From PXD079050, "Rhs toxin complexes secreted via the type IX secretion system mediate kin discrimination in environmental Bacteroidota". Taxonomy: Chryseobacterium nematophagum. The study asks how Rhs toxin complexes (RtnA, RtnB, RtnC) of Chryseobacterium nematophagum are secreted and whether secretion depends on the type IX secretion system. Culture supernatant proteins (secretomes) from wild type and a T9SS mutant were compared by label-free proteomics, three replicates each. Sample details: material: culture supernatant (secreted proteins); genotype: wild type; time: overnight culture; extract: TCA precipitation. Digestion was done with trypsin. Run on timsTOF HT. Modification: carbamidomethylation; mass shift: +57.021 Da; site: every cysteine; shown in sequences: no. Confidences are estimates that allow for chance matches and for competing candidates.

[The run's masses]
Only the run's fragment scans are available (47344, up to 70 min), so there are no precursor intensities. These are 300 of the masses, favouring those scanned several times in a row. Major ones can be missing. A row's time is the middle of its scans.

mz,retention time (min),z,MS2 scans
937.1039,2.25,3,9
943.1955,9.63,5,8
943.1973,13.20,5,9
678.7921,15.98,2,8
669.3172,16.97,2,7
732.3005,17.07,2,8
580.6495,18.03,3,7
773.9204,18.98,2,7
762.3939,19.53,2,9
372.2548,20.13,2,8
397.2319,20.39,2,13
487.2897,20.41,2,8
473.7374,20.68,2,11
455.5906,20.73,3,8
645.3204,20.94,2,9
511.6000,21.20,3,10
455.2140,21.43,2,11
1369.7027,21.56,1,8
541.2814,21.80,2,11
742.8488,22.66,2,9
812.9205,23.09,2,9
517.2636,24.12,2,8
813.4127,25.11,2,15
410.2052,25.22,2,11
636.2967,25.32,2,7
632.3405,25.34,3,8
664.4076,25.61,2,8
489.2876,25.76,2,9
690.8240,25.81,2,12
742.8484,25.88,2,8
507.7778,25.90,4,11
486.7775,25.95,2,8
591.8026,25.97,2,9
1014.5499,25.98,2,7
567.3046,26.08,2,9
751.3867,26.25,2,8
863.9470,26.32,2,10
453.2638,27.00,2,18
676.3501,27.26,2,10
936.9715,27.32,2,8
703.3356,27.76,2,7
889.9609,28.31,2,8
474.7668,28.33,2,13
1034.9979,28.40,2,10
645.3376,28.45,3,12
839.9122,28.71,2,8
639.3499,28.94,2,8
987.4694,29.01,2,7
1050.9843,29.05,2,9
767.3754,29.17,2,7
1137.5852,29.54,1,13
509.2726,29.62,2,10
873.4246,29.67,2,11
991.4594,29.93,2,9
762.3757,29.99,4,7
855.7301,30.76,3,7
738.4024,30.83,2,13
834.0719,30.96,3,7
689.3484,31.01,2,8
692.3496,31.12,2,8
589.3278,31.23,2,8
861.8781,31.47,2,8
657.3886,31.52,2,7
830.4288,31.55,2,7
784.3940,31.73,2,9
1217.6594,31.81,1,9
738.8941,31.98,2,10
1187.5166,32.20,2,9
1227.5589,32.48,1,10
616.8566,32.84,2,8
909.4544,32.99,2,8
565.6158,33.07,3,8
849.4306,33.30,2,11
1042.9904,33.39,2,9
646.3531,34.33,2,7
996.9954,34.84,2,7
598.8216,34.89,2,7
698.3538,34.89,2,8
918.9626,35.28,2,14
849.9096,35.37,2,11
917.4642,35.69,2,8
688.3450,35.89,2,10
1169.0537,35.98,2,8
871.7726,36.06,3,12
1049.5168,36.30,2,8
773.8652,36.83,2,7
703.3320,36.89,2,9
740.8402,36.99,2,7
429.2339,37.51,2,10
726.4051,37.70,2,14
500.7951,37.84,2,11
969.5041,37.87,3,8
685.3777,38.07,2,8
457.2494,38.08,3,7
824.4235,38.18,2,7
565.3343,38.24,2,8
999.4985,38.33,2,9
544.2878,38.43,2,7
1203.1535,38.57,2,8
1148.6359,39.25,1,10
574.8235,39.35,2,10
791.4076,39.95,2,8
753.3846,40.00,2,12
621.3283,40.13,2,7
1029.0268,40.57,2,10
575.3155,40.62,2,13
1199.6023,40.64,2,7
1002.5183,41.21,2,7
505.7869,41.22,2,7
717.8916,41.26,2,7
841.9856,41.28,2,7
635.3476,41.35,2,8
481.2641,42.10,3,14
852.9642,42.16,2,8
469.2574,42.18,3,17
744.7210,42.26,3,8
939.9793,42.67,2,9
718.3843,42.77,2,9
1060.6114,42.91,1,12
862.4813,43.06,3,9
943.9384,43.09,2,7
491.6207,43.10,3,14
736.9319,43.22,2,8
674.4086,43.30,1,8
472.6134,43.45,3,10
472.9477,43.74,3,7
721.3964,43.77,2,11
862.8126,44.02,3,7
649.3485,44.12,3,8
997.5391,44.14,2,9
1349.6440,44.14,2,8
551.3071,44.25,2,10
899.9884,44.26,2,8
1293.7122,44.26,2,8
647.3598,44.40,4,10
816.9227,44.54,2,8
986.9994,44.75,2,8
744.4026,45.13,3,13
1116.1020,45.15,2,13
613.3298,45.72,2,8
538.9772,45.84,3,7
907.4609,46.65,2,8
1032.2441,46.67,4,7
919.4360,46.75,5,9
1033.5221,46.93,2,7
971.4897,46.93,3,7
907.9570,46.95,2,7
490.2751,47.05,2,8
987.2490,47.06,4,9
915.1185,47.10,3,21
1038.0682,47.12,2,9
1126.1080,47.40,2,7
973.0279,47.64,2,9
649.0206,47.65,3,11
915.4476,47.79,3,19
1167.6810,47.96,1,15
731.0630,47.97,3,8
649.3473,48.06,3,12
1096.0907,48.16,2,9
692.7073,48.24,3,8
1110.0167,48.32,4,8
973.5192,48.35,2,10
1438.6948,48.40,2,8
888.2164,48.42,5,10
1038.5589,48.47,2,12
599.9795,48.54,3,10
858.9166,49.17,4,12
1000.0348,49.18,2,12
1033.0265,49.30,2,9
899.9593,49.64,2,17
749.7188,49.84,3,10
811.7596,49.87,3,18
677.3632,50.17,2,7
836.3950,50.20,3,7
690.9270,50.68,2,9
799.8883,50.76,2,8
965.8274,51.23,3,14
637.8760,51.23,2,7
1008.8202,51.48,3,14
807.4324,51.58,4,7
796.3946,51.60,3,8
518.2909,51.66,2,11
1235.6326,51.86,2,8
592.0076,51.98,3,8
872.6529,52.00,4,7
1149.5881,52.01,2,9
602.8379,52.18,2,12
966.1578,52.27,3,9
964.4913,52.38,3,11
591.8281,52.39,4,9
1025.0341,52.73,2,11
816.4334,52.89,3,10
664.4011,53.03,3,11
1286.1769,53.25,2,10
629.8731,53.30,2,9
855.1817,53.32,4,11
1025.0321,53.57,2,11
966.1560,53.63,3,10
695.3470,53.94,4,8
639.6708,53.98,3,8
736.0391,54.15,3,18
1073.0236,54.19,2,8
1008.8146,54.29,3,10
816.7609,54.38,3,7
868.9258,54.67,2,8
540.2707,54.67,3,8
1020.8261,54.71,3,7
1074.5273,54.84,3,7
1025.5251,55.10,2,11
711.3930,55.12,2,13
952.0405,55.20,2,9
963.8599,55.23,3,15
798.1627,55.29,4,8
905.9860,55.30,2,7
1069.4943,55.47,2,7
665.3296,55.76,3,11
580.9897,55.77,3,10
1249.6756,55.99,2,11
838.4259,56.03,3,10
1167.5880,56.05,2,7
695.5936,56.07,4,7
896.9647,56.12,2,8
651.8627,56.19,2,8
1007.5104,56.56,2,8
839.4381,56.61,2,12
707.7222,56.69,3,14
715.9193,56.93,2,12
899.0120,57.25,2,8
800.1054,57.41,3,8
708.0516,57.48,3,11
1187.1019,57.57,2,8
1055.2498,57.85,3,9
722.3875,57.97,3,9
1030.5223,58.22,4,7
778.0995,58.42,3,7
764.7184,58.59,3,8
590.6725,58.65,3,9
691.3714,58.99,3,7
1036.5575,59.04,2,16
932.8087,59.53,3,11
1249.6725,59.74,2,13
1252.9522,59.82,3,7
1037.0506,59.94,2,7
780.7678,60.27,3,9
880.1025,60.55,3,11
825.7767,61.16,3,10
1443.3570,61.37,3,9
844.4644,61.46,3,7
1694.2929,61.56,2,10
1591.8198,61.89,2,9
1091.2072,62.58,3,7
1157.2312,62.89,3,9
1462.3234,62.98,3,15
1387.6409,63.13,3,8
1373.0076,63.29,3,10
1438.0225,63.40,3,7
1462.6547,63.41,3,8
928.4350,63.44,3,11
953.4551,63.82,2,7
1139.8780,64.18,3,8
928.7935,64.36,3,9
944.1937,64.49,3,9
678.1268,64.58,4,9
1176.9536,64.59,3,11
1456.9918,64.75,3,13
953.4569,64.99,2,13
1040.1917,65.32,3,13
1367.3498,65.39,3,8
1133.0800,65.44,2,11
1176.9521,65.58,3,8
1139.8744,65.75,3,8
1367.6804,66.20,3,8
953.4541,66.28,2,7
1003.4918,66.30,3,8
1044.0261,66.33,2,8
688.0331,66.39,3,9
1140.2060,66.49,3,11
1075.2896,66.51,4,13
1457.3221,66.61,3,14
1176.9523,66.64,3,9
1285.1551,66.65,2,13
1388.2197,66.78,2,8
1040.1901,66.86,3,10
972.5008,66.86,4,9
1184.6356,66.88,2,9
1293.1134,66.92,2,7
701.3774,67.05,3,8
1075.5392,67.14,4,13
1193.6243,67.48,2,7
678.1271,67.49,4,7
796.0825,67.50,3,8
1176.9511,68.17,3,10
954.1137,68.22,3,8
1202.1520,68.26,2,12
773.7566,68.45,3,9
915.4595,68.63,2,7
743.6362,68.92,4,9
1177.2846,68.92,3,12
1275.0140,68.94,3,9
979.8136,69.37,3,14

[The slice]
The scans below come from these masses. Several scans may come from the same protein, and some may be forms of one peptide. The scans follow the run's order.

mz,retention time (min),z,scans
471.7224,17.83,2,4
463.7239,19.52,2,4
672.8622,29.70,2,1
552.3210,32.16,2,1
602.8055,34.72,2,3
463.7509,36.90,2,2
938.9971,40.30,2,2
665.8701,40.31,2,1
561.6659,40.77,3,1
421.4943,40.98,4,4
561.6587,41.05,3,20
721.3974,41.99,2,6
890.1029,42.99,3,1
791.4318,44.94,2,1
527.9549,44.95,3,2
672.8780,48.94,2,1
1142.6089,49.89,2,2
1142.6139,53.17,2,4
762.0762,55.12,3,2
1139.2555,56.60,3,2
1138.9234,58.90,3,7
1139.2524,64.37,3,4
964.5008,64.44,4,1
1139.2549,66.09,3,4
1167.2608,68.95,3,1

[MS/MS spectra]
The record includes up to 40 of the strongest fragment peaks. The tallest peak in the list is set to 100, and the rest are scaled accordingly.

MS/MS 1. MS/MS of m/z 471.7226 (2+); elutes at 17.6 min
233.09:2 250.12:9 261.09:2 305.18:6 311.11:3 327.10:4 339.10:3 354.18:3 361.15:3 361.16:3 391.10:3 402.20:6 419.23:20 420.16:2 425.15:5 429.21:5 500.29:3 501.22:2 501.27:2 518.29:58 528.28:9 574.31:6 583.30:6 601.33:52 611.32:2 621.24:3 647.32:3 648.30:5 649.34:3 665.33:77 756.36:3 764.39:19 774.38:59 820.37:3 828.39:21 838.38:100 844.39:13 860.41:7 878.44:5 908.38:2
Fragment ions: 305.18 is y3 +SAK | 419.23 is y4 +N | 518.29 is y5 +V | 665.33 is y6 +M[Oxidation] | 828.39 is y7 +Y | 425.15 is b3 +NYM[Oxidation] | 402.20 is y4-NH3 | 500.29 is y5-H2O | 501.27 is y5-NH3 | 601.33 is y6-CH4SO | 647.32 is y6-H2O | 648.30 is y6-NH3 | 764.39 is y7-CH4SO | 261.09 is b2-NH3 | 361.15 is b3-CH4SO | 621.24 is b5-NH3 | 250.12 is a2 | 311.11 is internal YM[Oxidation] | 361.16 is internal M[Oxidation]VN
Plausible peptides:
#1 NYM[Oxidation]VNSAK	0.99
From: Uncharacterized protein (D1632_05035, A0A3M7LFH3)

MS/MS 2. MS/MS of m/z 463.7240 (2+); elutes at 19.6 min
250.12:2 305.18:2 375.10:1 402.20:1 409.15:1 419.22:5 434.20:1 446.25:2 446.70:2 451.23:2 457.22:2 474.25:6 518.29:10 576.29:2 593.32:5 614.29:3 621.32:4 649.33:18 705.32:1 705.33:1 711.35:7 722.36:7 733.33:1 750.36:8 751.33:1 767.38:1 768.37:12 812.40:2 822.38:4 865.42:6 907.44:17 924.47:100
Relative to scan 1, this peptide measures about 16.00 Da lighter. The peaks in common include that scan's y3, y4 and y5. Moved by the same mass: that scan's b3 to 409.15, y6 to 649.33, y7 to 812.40.
Fragment ions: 305.18 is y3 +SAK | 419.22 is y4 +N | 518.29 is y5 +V | 649.33 is y6 +M | 812.40 is y7 +Y | 409.15 is b3 +NYM | 402.20 is y4-NH3 | 250.12 is a2
Plausible peptides:
#1 NYMVNSAK	0.99
From: Uncharacterized protein (D1632_05035, A0A3M7LFH3)

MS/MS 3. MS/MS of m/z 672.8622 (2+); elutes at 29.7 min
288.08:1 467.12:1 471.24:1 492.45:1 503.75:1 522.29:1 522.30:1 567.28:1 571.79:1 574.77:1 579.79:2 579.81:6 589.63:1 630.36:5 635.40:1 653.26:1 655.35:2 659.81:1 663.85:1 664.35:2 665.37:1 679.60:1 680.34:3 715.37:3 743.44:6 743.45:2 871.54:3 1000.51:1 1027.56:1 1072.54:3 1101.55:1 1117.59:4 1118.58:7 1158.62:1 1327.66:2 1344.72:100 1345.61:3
Fragment ions: 630.36 is y5 | 743.44 is y6 +I | 871.54 is y7 +K | 522.30 is y9^2+ +GD | 1158.62 is y10 +D | 579.81 is y10^2+ | 715.37 is b7 | 664.35 is parent-NH3^2+ | 1344.72 is parent
Plausible peptides:
#1 SVDGDKINLEVR	0.90
From: Outer membrane protein assembly factor BamA (bamA, A0A3M7LES7)

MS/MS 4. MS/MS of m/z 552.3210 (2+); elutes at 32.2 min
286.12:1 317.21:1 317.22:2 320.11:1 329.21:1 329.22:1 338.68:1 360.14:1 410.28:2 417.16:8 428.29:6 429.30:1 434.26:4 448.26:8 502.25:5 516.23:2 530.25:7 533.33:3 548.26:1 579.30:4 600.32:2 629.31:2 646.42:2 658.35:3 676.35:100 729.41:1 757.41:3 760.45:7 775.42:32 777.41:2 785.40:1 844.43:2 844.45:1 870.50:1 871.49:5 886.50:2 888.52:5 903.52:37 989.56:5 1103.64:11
Fragment ions: 434.26 is y4 | 533.33 is y5 +V | 646.42 is y6 +L | 760.45 is y7 +N | 888.52 is y8 +Q | 989.56 is y9 +T | 329.22 is y3-H2O | 870.50 is y8-H2O | 871.49 is y8-NH3
Plausible peptides:
#1 ITQNLVSSLK as its M+1 isotope	0.45
From: Outer membrane protein assembly factor BamA (bamA, A0A3M7LES7), if the peptide is right

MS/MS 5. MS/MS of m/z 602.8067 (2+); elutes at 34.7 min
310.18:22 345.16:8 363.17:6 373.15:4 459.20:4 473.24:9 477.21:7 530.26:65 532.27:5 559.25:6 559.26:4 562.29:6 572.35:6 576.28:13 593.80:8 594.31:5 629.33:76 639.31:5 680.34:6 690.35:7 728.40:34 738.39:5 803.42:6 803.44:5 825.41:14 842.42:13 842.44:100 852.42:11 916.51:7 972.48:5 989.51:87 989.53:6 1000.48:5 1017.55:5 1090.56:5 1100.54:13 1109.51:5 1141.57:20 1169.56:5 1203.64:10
Fragment ions: 310.18 is y2 +YK | 473.24 is y3 +Y | 530.26 is y4 +G | 629.33 is y5 +V | 728.40 is y6 +V | 842.44 is y7 +N | 989.51 is y8 +F | 1090.56 is y9 +T | 363.17 is b3 +NTF | 477.21 is b4 +N | 576.28 is b5 +V | 825.41 is y7-NH3 | 972.48 is y8-NH3 | 345.16 is b3-H2O | 459.20 is b4-H2O | 559.25 is b5-NH3 | 593.80 is parent-H2O^2+
Plausible peptides:
#1 NTFNVVGYYK	0.99
From: Uncharacterized protein (D1632_05035, A0A3M7LFH3)

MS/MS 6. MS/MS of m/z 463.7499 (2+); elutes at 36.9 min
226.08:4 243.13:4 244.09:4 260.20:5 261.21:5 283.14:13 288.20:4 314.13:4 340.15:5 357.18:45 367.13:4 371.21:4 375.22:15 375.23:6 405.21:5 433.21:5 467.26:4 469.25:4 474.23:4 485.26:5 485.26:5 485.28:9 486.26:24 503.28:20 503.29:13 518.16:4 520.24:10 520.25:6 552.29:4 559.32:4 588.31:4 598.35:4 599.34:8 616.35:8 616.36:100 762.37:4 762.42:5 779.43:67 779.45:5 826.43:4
Fragment ions: 260.20 is y2 +LK | 375.22 is y3 +D | 503.29 is y4 +Q | 616.36 is y5 +L | 779.43 is y6 +Y | 552.29 is b4 | 485.28 is y4-H2O | 486.26 is y4-NH3 | 598.35 is y5-H2O | 599.34 is y5-NH3 | 762.42 is y6-NH3 | 762.37 is b6-H2O | 283.14 is a2 | 357.18 is internal LQD | 520.24 is internal YLQD
Plausible peptides:
#1 FYLQDLK	0.99
From: Outer membrane protein assembly factor BamA (bamA, A0A3M7LES7)

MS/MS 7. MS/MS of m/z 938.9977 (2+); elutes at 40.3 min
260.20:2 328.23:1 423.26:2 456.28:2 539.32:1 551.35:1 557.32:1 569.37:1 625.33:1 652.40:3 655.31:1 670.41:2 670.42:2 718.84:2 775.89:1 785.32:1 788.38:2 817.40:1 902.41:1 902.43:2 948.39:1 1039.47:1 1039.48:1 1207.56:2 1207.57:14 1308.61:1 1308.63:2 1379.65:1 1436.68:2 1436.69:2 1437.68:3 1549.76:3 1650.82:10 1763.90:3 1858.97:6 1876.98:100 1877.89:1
Fragment ions: 260.20 is y2 +LK | 423.26 is y3 +Y | 625.33 is y5 +SD | 788.38 is y6 +Y | 902.43 is y7 +N | 1039.48 is y8 +H | 1207.57 is y10 +PA | 1308.63 is y11 +T | 1379.65 is y12 +A | 1436.68 is y13 +G | 718.84 is y13^2+ | 1549.76 is y14 +L | 1650.82 is y15 +T | 1763.90 is y16 +L | 328.23 is b3 +ILT | 569.37 is b6 +LGA | 670.41 is b7 +T | 817.40 is y15-NH3^2+ | 551.35 is b6-H2O | 652.40 is b7-H2O | 1436.69 is b14-H2O | 1437.68 is b14-NH3 | 1876.98 is parent
Plausible peptides:
#1 ILTLGATPAHNYSDYLK	0.99
From: DNA starvation/stationary phase protection protein (D1631_01490, A0A3M7TES5)

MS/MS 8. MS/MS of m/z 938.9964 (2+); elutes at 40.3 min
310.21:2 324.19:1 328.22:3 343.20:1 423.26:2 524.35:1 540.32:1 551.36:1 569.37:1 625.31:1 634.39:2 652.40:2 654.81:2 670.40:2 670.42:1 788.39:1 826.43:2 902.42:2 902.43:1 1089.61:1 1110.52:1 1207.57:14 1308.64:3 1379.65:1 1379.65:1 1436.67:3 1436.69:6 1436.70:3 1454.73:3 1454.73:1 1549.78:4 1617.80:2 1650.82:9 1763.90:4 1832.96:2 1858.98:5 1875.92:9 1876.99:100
The same precursor as scan 7 and at about the same time. Recurring here: scan 7's y7, y10, y11, y12, y13, y14, y15 and y16.
Fragment ions: 423.26 is y3 +YLK | 625.31 is y5 +SD | 788.39 is y6 +Y | 902.43 is y7 +N | 1110.52 is y9 +AH | 1207.57 is y10 +P | 1308.64 is y11 +T | 654.81 is y11^2+ | 1379.65 is y12 +A | 1436.69 is y13 +G | 1549.78 is y14 +L | 1650.82 is y15 +T | 1763.90 is y16 +L | 328.22 is b3 +ILT | 569.37 is b6 +LGA | 670.42 is b7 +T | 1089.61 is b11 | 1454.73 is b14 +YSD | 1617.80 is b15 +Y | 310.21 is b3-H2O | 551.36 is b6-H2O | 652.40 is b7-H2O | 1436.70 is b14-H2O | 1876.99 is parent | 343.20 is internal TLGA
Plausible peptides:
#1 ILTLGATPAHNYSDYLK	0.99
From: DNA starvation/stationary phase protection protein (D1631_01490, A0A3M7TES5)

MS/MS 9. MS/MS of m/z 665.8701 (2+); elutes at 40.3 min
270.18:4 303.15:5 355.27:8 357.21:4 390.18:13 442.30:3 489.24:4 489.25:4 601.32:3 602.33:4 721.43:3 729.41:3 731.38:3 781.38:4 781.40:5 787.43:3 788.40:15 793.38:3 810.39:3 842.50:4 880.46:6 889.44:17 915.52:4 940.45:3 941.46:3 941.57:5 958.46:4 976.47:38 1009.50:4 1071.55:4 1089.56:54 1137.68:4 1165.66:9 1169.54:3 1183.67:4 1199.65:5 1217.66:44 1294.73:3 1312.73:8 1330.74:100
Fragment ions: 303.15 is y2 +HF | 390.18 is y3 +S | 489.24 is y4 +V | 602.33 is y5 +L | 731.38 is y6 +E | 788.40 is y7 +G | 889.44 is y8 +T | 976.47 is y9 +S | 1089.56 is y10 +L | 1217.66 is y11 +K | 355.27 is b3 +IKL | 442.30 is b4 +S | 729.41 is b7 +TGE | 842.50 is b8 +L | 941.57 is b9 +V | 1165.66 is b11 +SH | 958.46 is y9-H2O | 1071.55 is y10-H2O | 1199.65 is y11-H2O | 1330.74 is parent
Plausible peptides:
#1 IKLSTGELVSHF	0.99
From: Uncharacterized protein (D1632_05035, A0A3M7LFH3)

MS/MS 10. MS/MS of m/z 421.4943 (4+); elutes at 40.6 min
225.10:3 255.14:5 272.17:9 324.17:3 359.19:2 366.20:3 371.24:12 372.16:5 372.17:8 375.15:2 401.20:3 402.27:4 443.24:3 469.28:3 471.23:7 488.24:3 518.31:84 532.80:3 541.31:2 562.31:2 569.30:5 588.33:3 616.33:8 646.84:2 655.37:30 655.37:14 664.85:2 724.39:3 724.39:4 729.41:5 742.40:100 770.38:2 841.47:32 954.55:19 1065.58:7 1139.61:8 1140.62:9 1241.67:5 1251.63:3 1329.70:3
Relative to scan 9, this peptide measures about 352.22 Da heavier. Shared peaks include that scan's b7. Moved by the same mass: that scan's y2 to 655.37 (y5 here), y3 to 742.40 (y6 here), y4 to 841.47 (y7 here), y5 to 954.55 (y8 here), y7 to 1140.62 (y10 here).
Fragment ions: 272.17 is y2 +PR | 371.24 is y3 +V | 518.31 is y4 +F | 655.37 is y5 +H | 742.40 is y6 +S | 841.47 is y7 +V | 954.55 is y8 +L | 1140.62 is y10 +GE | 1241.67 is y11 +T | 664.85 is y12^2+ +S | 729.41 is b7 | 255.14 is y2-NH3 | 724.39 is y6-H2O | 1065.58 is y9-H2O | 225.10 is internal SH | 324.17 is internal VSH | 359.19 is internal LSTG | 372.17 is internal SHF | 375.15 is internal STGE | 401.20 is internal TGEL | 471.23 is internal VSHF
Plausible peptides:
#1 IKLSTGELVSHFVPR	0.99
From: Uncharacterized protein (D1632_05035, A0A3M7LFH3)

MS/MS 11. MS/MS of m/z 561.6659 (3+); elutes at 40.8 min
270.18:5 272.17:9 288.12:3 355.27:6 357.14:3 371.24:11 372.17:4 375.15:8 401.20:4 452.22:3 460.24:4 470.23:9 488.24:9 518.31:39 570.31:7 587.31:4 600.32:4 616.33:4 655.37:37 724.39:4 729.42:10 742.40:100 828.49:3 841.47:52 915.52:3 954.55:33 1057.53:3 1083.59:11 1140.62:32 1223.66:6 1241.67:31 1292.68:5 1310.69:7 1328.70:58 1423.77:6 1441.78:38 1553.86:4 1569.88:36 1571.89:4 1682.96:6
Same neutral mass as scan 10, in a different charge state and at about the same time. Shared peaks include scan 10's y3, y4, y5, y6, y7, y8, y10 and y11.
Fragment ions: 272.17 is y2 +PR | 371.24 is y3 +V | 518.31 is y4 +F | 655.37 is y5 +H | 742.40 is y6 +S | 841.47 is y7 +V | 954.55 is y8 +L | 1083.59 is y9 +E | 1140.62 is y10 +G | 1241.67 is y11 +T | 1328.70 is y12 +S | 1441.78 is y13 +L | 1569.88 is y14 +K | 355.27 is b3 +IKL | 729.42 is b7 | 724.39 is y6-H2O | 1223.66 is y11-H2O | 1310.69 is y12-H2O | 1423.77 is y13-H2O | 1682.96 is parent | 288.12 is internal TGE | 372.17 is internal SHF | 375.15 is internal STGE | 401.20 is internal TGEL
Plausible peptides:
#1 IKLSTGELVSHFVPR	0.90
From: Uncharacterized protein (D1632_05035, A0A3M7LFH3)

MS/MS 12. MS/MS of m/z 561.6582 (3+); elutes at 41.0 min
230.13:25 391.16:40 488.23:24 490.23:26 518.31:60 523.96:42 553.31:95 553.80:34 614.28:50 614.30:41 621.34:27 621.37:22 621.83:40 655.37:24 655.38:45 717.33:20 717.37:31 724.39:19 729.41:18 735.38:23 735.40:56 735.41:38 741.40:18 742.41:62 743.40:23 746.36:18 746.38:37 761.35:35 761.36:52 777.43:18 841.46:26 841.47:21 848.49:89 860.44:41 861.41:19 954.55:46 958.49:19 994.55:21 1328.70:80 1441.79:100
The same neutral mass as scan 10, in a different charge state and at about the same time. The peaks in common include that scan's b7, y4, y5, y6, y7 and y8.
Fragment ions: 518.31 is y4 | 655.37 is y5 +H | 742.41 is y6 +S | 841.46 is y7 +V | 954.55 is y8 +L | 621.34 is y11^2+ +TGE | 1328.70 is y12 +S | 1441.79 is y13 +L | 523.96 is y14^3+ +K | 729.41 is b7 | 724.39 is y6-H2O
Plausible peptides:
#1 IKLSTGELVSHFVPR	0.99
From: Uncharacterized protein (D1632_05035, A0A3M7LFH3)

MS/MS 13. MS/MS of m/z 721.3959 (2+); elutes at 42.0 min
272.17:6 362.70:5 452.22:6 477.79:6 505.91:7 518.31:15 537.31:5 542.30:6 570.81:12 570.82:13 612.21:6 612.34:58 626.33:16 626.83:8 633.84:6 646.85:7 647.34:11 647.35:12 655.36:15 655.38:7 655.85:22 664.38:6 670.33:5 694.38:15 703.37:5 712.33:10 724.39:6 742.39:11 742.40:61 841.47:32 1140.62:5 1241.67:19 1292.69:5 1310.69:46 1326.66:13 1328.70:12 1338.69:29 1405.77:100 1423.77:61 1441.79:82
Against scan 10, the neutral mass is about 241.17 Da lighter. Shared peaks include that scan's y2, y4, y5, y6, y7, y10 and y11.
Fragment ions: 272.17 is y2 +PR | 518.31 is y4 +FV | 655.36 is y5 +H | 742.40 is y6 +S | 841.47 is y7 +V | 477.79 is y8^2+ +L | 542.30 is y9^2+ +E | 1140.62 is y10 +G | 570.81 is y10^2+ | 1241.67 is y11 +T | 1328.70 is y12 +S | 724.39 is y6-H2O | 362.70 is y6-H2O^2+ | 612.34 is y11-H2O^2+ | 1310.69 is y12-H2O | 655.85 is y12-H2O^2+ | 1441.79 is parent
Plausible peptides:
#1 LSTGELVSHFVPR	0.99
From: Uncharacterized protein (D1632_05035, A0A3M7LFH3)

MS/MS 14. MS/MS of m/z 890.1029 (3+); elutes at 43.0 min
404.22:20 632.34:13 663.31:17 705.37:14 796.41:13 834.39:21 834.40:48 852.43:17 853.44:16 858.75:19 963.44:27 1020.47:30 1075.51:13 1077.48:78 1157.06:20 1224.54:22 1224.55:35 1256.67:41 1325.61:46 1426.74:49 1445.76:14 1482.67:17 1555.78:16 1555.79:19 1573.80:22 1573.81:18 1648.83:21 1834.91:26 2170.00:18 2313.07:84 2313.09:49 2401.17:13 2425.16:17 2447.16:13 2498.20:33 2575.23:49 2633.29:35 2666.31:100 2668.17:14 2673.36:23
Fragment ions: 404.22 is y3 +TQR | 632.34 is y5 +DI | 834.40 is y7 +SD | 963.44 is y8 +E | 1020.47 is y9 +G | 1077.48 is y10 +G | 1224.55 is y11 +F | 1325.61 is y12 +T | 663.31 is y12^2+ | 2313.07 is y21 | 1157.06 is y21^2+ | 1256.67 is b11 | 796.41 is b14^2+ +STF | 1648.83 is b15 +G | 853.44 is b16^2+ +G | 1834.91 is b17 +E | 1426.74 is b13-H2O | 1573.80 is b14-H2O
Plausible peptides:
#1 ELIPLRGYENASTFGGESDDITQR	0.90
From: Outer membrane protein assembly factor BamA (bamA, A0A3M7LES7)

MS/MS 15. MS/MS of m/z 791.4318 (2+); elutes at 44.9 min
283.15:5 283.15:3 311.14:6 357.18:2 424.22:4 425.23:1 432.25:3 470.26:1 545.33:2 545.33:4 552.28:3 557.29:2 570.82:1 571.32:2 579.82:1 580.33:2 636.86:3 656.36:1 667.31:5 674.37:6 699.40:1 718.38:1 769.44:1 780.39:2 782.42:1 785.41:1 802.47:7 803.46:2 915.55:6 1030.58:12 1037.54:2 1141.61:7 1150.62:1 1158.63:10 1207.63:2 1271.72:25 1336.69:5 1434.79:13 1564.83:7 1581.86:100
Relative to scan 6, the neutral mass is about 655.36 Da heavier. Shared peaks include scan 6's b4. Shifted by that mass: that scan's y2 to 915.55 (y8 here), y3 to 1030.58 (y9 here), y4 to 1158.63 (y10 here), y5 to 1271.72 (y11 here), y6 to 1434.79 (y12 here).
Fragment ions: 432.25 is y4 | 545.33 is y5 +L | 674.37 is y6 +E | 802.47 is y7 +K | 915.55 is y8 +L | 1030.58 is y9 +D | 1158.63 is y10 +Q | 579.82 is y10^2+ | 1271.72 is y11 +L | 1434.79 is y12 +Y | 311.14 is b2 +FY | 424.22 is b3 +L | 552.28 is b4 +Q | 667.31 is b5 +D | 780.39 is b6 +L | 1037.54 is b8 +KE | 1150.62 is b9 +L | 1207.63 is b10 +G | 1336.69 is b11 +E | 718.38 is b12^2+ +V | 656.36 is y6-H2O | 1141.61 is y10-NH3 | 570.82 is y10-H2O^2+ | 571.32 is y10-NH3^2+ | 283.15 is a2 | 782.42 is parent-H2O^2+ | 1581.86 is parent | 357.18 is internal LQD | 470.26 is internal LQDL
Plausible peptides:
#1 FYLQDLKELGEVK	0.99
From: Outer membrane protein assembly factor BamA (bamA, A0A3M7LES7)

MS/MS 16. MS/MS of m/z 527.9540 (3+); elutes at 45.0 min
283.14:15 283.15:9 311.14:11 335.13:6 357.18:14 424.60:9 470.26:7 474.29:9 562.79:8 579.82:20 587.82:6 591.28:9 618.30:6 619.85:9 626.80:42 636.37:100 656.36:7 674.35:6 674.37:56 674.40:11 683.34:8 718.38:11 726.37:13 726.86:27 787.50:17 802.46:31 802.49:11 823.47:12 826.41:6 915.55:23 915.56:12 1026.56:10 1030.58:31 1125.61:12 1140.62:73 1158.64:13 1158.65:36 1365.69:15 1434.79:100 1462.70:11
The same neutral mass as scan 15, in a different charge state and at about the same time. The peaks in common include that scan's b12^2+, y6, y7, y8, y9, y10, y10^2+ and y12.
Fragment ions: 674.37 is y6 | 802.46 is y7 +K | 915.55 is y8 +L | 1030.58 is y9 +D | 1158.64 is y10 +Q | 579.82 is y10^2+ | 636.37 is y11^2+ +L | 1434.79 is y12 +Y | 311.14 is b2 +FY | 718.38 is b12^2+ | 656.36 is y6-H2O | 1140.62 is y10-H2O | 283.14 is a2 | 357.18 is internal LQD
Plausible peptides:
#1 FYLQDLKELGEVK	0.99
From: Outer membrane protein assembly factor BamA (bamA, A0A3M7LES7)

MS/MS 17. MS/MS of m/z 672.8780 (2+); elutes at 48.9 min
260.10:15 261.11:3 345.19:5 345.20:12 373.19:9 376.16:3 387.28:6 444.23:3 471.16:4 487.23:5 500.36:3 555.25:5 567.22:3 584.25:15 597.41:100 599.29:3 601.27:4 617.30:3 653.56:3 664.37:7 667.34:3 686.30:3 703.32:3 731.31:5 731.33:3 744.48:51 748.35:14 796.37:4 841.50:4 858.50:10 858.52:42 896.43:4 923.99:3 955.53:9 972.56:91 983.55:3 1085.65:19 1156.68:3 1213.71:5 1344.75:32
Fragment ions: 387.28 is y3 +VLR | 500.36 is y4 +I | 597.41 is y5 +P | 744.48 is y6 +F | 858.52 is y7 +N | 972.56 is y8 +N | 1085.65 is y9 +I | 1156.68 is y10 +A | 1213.71 is y11 +G | 260.10 is b3 +MGA | 373.19 is b4 +I | 487.23 is b5 +N | 601.27 is b6 +N | 748.35 is b7 +F | 841.50 is y7-NH3 | 955.53 is y8-NH3 | 584.25 is b6-NH3 | 731.31 is b7-NH3 | 345.20 is a4 | 664.37 is parent-NH3^2+ | 1344.75 is parent
Plausible peptides:
#1 MGAINNFPIVLR	0.99
From: GEVED domain-containing protein (D1632_14025, A0A3M7L9K3)

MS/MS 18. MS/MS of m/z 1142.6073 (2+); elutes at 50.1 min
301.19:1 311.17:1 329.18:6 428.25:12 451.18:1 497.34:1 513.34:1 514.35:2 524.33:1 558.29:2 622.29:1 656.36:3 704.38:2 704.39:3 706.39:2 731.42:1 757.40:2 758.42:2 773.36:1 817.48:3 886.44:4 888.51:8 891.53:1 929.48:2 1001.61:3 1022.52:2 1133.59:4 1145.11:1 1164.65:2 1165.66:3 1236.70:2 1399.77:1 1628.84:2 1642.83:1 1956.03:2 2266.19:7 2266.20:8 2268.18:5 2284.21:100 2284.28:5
Fragment ions: 704.39 is y7 | 817.48 is y8 +L | 888.51 is y9 +A | 1001.61 is y10 +I | 1164.65 is y11 +Y | 1628.84 is y15 | 1956.03 is y18 +VLD | 329.18 is b3 +NTL | 428.25 is b4 +V | 656.36 is b6 +LD | 757.40 is b7 +T | 886.44 is b8 +E | 311.17 is b3-H2O | 301.19 is a3 | 1133.59 is parent-H2O^2+ | 2284.21 is parent
Plausible peptides:
#1 NTLVLDTEYAYIALSDKGVAK	0.99
From: Uncharacterized protein (D1632_05035, A0A3M7LFH3)

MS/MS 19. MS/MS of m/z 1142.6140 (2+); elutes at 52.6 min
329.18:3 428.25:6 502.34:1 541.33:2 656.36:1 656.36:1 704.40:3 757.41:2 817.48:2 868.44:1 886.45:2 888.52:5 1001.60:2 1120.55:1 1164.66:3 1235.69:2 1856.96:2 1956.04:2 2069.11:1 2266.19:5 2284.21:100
Same precursor as scan 18, but 2 min later. Shared peaks include scan 18's b7, b8, y7, y8, y9, y10, y11 and y18.
Fragment ions: 502.34 is y5 | 704.40 is y7 +SD | 817.48 is y8 +L | 888.52 is y9 +A | 1001.60 is y10 +I | 1164.66 is y11 +Y | 1235.69 is y12 +A | 1856.96 is y17 | 1956.04 is y18 +V | 2069.11 is y19 +L | 329.18 is b3 +NTL | 428.25 is b4 +V | 541.33 is b5 +L | 656.36 is b6 +D | 757.41 is b7 +T | 886.45 is b8 +E | 1120.55 is b10 +YA | 868.44 is b8-H2O | 2284.21 is parent
Plausible peptides:
#1 NTLVLDTEYAYIALSDKGVAK	0.99
From: Uncharacterized protein (D1632_05035, A0A3M7LFH3)

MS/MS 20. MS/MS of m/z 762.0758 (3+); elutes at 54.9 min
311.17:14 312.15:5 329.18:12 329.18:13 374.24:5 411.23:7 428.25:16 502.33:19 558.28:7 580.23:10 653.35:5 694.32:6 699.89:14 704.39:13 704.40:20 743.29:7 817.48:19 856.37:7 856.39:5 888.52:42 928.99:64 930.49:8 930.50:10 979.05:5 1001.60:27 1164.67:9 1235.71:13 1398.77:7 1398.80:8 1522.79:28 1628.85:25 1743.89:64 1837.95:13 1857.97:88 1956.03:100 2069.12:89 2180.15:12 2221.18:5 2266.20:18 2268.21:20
The same neutral mass as scan 18, at another charge, but 5 min later. Recurring here: that scan's b4, y7, y8, y9, y10, y11, y15 and y18.
Fragment ions: 374.24 is y4 | 502.33 is y5 +K | 704.39 is y7 +SD | 817.48 is y8 +L | 888.52 is y9 +A | 1001.60 is y10 +I | 1164.67 is y11 +Y | 1235.71 is y12 +A | 1398.77 is y13 +Y | 699.89 is y13^2+ | 1628.85 is y15 +TE | 1743.89 is y16 +D | 928.99 is y17^2+ +L | 1956.03 is y18 +V | 2069.12 is y19 +L | 329.18 is b3 +NTL | 428.25 is b4 +V | 311.17 is b3-H2O | 312.15 is b3-NH3 | 411.23 is b4-NH3
Plausible peptides:
#1 NTLVLDTEYAYIALSDKGVAK	0.99
From: Uncharacterized protein (D1632_05035, A0A3M7LFH3)

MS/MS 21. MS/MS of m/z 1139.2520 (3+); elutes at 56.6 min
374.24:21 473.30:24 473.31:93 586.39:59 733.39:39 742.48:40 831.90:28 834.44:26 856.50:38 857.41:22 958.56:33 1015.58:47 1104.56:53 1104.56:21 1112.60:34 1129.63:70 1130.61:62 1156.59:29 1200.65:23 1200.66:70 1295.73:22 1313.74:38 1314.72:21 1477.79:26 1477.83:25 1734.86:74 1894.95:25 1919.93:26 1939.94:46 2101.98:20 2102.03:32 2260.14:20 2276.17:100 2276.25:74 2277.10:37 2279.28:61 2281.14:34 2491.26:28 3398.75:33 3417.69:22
Fragment ions: none
Plausible peptides: unknown

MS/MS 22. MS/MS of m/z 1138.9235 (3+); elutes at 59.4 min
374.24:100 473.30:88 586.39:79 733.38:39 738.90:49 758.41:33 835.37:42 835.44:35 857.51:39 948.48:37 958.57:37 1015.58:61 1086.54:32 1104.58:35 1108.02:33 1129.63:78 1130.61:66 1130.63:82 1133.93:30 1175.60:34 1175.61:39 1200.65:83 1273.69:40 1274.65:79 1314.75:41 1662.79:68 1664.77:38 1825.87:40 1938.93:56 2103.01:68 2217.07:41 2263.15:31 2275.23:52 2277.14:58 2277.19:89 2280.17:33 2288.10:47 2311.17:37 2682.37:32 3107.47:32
Fragment ions: 374.24 is y3 +LNK | 473.30 is y4 +V | 586.39 is y5 +I | 857.51 is y8 +DGV | 958.57 is y9 +T | 1015.58 is y10 +G | 1129.63 is y11 +N | 1200.65 is y12 +A | 738.90 is y14^2+ +YL | 2311.17 is y21 | 2682.37 is y25 | 733.38 is b7 | 948.48 is b9 +TN | 1104.58 is b11 +GV | 1175.61 is b12 +A | 1274.65 is b13 +V | 1662.79 is b16 +NNC | 1825.87 is b17 +Y | 1938.93 is b18 +L | 1086.54 is b11-H2O | 1130.63 is y11 13C
Plausible peptides:
#1 VFSQTGLTNGVAVNNCYLYLANGTDGVIVLNK	0.99
From: Uncharacterized protein (D1632_05035, A0A3M7LFH3)

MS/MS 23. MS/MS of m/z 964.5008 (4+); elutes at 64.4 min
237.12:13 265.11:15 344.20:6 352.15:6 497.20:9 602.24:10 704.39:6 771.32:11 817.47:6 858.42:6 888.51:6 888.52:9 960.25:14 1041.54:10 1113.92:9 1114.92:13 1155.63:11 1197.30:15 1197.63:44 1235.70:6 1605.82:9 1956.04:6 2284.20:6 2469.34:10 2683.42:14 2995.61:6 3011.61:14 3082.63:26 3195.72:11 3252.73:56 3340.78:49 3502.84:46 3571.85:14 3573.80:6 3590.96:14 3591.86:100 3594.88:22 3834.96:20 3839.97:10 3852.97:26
Fragment ions: 704.39 is y7 | 817.47 is y8 +L | 888.52 is y9 +A | 1235.70 is y12 +AYI | 1956.04 is y18 | 2284.20 is y21 +NTL | 2469.34 is y23 +GK | 2683.42 is y25 +VD | 3011.61 is y28 +QTV | 3082.63 is y29 +A | 3195.72 is y30 +L | 3252.73 is y31 +G | 1113.92 is y32^3+ +S | 3502.84 is y33 +Y | 1197.30 is y34^3+ +S | 265.11 is b2 +TY | 352.15 is b3 +S | 602.24 is b5 +YS | 1197.63 is y22-H2O^2+ | 3571.85 is y34-H2O | 497.20 is b4-H2O | 237.12 is a2
Plausible peptides:
#1 TYSYSGLAQTVVDGKNTLVLDTEYAYIALSDKGVAK as its M+1 isotope	0.85
From: Uncharacterized protein (D1632_05035, A0A3M7LFH3)

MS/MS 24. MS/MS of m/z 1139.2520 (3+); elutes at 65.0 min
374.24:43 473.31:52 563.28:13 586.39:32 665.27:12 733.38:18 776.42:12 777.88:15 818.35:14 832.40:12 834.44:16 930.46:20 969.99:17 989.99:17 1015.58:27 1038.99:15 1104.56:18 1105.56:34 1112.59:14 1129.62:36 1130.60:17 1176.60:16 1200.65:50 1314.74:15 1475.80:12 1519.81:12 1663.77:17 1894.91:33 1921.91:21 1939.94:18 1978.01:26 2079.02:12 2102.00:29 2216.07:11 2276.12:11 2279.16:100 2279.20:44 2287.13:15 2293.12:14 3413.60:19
Relative to scan 22, the neutral mass is about 0.99 Da heavier. Recurring here: that scan's b7, y3, y4, y5, y10, y11 and y12. Moved by the same mass: scan 22's b11 to 1105.56, b12 to 1176.60, b16 to 1663.77, b18 to 1939.94.
Fragment ions: 374.24 is y3 +LNK | 473.31 is y4 +V | 586.39 is y5 +I | 1015.58 is y10 | 1129.62 is y11 +N | 1200.65 is y12 +A | 563.28 is b5 | 733.38 is b7 +GL | 834.44 is b8 +T | 1105.56 is b11 +N[Deamidated]GV | 1176.60 is b12 +A | 1663.77 is b16 | 1939.94 is b18 +YL | 2216.07 is b20 +YL | 2287.13 is b21 +A | 1112.59 is y11-NH3 | 2293.12 is y21-H2O | 1921.91 is b18-H2O
Plausible peptides:
#1 VFSQTGLTN[Deamidated]GVAVNNCYLYLANGTDGVIVLNK	0.65
#2 VFSQTGLTNGVAVN[Deamidated]NCYLYLANGTDGVIVLNK	0.05
These differ only in where the modification sits.
From: Uncharacterized protein (D1632_05035, A0A3M7LFH3), if the peptide is right

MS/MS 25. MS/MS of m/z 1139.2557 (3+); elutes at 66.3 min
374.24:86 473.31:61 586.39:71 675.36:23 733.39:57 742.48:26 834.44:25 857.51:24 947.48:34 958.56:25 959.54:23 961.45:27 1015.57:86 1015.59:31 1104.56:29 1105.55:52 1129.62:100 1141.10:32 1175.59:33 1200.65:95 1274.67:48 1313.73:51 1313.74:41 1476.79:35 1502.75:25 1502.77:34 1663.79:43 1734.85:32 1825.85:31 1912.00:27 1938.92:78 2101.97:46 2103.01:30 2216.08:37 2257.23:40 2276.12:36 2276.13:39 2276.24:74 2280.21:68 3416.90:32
Fragment ions: 374.24 is y3 +LNK | 473.31 is y4 +V | 586.39 is y5 +I | 742.48 is y7 +GV | 857.51 is y8 +D | 958.56 is y9 +T | 1015.57 is y10 +G | 1129.62 is y11 +N | 1200.65 is y12 +A | 1313.74 is y13 +L | 1476.79 is y14 +Y | 733.39 is b7 | 834.44 is b8 +T | 1104.56 is b11 +NGV | 1175.59 is b12 +A | 1274.67 is b13 +V | 1502.75 is b15 +NN | 1825.85 is b17 +CY | 1938.92 is b18 +L | 2101.97 is b19 +Y
Plausible peptides:
#1 VFSQTGLTNGVAVNNCYLYLANGTDGVIVLNK as its M+1 isotope	0.85
From: Uncharacterized protein (D1632_05035, A0A3M7LFH3)

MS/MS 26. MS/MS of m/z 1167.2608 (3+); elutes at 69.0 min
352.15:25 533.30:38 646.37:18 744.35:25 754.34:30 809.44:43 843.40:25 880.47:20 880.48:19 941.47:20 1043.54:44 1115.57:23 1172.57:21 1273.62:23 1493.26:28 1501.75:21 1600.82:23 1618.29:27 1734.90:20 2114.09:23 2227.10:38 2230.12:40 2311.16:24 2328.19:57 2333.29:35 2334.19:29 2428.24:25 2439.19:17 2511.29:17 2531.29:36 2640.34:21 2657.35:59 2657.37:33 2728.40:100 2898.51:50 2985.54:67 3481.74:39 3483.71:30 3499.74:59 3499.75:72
Fragment ions: 533.30 is y5 | 646.37 is y6 +I | 809.44 is y7 +Y | 880.48 is y8 +A | 1043.54 is y9 +Y | 1172.57 is y10 +E | 1273.62 is y11 +T | 1501.75 is y13 +LD | 1600.82 is y14 +V | 2230.12 is y20 | 1115.57 is y20^2+ | 2428.24 is y22 +VV | 2657.35 is y24 +QT | 2728.40 is y25 +A | 2898.51 is y27 +GL | 2985.54 is y28 +S | 1493.26 is y28^2+ | 1618.29 is y30^2+ +SY | 352.15 is b3 +TYS | 843.40 is b8 | 2227.10 is b21 | 2328.19 is b22 +T | 2511.29 is y23-H2O | 2640.34 is y24-NH3 | 754.34 is b7-H2O | 941.47 is b18-H2O^2+ | 2311.16 is b22-NH3 | 2439.19 is b23-H2O | 3499.74 is parent
Plausible peptides:
#1 TYSYSGLAQTVVDGKN[Deamidated]TLVLDTEYAYIALSDK	0.85
#2 TYSYSGLAQ[Deamidated]TVVDGKNTLVLDTEYAYIALSDK	0.05
These differ only in where the modification sits.
From: Uncharacterized protein (D1632_05035, A0A3M7LFH3)

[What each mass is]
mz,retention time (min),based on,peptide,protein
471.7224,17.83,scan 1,NYM[Oxidation]VNSAK,Uncharacterized protein (A0A3M7LFH3)
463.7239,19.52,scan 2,NYMVNSAK,Uncharacterized protein (A0A3M7LFH3)
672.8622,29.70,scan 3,SVDGDKINLEVR,bamA
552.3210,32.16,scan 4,ITQNLVSSLK as its M+1 isotope (only a guess),"bamA, if the peptide is right"
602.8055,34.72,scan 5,NTFNVVGYYK,Uncharacterized protein (A0A3M7LFH3)
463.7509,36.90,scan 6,FYLQDLK,bamA
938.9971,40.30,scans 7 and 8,ILTLGATPAHNYSDYLK,DNA starvation/stationary phase protection protein (A0A3M7TES5)
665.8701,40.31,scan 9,IKLSTGELVSHF,Uncharacterized protein (A0A3M7LFH3)
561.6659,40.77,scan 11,IKLSTGELVSHFVPR,Uncharacterized protein (A0A3M7LFH3)
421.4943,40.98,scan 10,IKLSTGELVSHFVPR,Uncharacterized protein (A0A3M7LFH3)
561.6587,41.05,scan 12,IKLSTGELVSHFVPR,Uncharacterized protein (A0A3M7LFH3)
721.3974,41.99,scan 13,LSTGELVSHFVPR,Uncharacterized protein (A0A3M7LFH3)
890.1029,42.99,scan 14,ELIPLRGYENASTFGGESDDITQR,bamA
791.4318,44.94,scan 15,FYLQDLKELGEVK,bamA
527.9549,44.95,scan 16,FYLQDLKELGEVK,bamA
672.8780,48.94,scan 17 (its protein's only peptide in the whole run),MGAINNFPIVLR,GEVED domain-containing protein (A0A3M7L9K3) (rests on one peptide)
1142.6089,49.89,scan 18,NTLVLDTEYAYIALSDKGVAK,Uncharacterized protein (A0A3M7LFH3)
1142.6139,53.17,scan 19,NTLVLDTEYAYIALSDKGVAK,Uncharacterized protein (A0A3M7LFH3)
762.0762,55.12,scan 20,NTLVLDTEYAYIALSDKGVAK,Uncharacterized protein (A0A3M7LFH3)
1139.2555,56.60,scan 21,not assigned,-
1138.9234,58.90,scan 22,VFSQTGLTNGVAVNNCYLYLANGTDGVIVLNK,Uncharacterized protein (A0A3M7LFH3)
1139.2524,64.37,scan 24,VFSQTGLTN[Deamidated]GVAVNNCYLYLANGTDGVIVLNK (uncertain),"Uncharacterized protein (A0A3M7LFH3), if the peptide is right"
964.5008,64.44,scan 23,TYSYSGLAQTVVDGKNTLVLDTEYAYIALSDKGVAK as its M+1 isotope,Uncharacterized protein (A0A3M7LFH3)
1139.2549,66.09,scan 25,VFSQTGLTNGVAVNNCYLYLANGTDGVIVLNK as its M+1 isotope,Uncharacterized protein (A0A3M7LFH3)
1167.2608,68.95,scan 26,TYSYSGLAQTVVDGKN[Deamidated]TLVLDTEYAYIALSDK (site uncertain),Uncharacterized protein (A0A3M7LFH3)

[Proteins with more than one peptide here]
- Scans 1, 2, 5, 9, 10, 11, 12, 13, 18, 19, 20, 22, 23, 25 and 26: 9 peptides of Uncharacterized protein (D1632_05035, A0A3M7LFH3). These scans cover residues 603-703 of its 733 residues. Scan 24 may belong here too.
- Scans 3, 6, 14, 15 and 16: 4 peptides of Outer membrane protein assembly factor BamA (bamA, A0A3M7LES7). These scans cover residues 111-123, 366-377 and 727-750 of its 846 residues. Scan 4 may belong here too.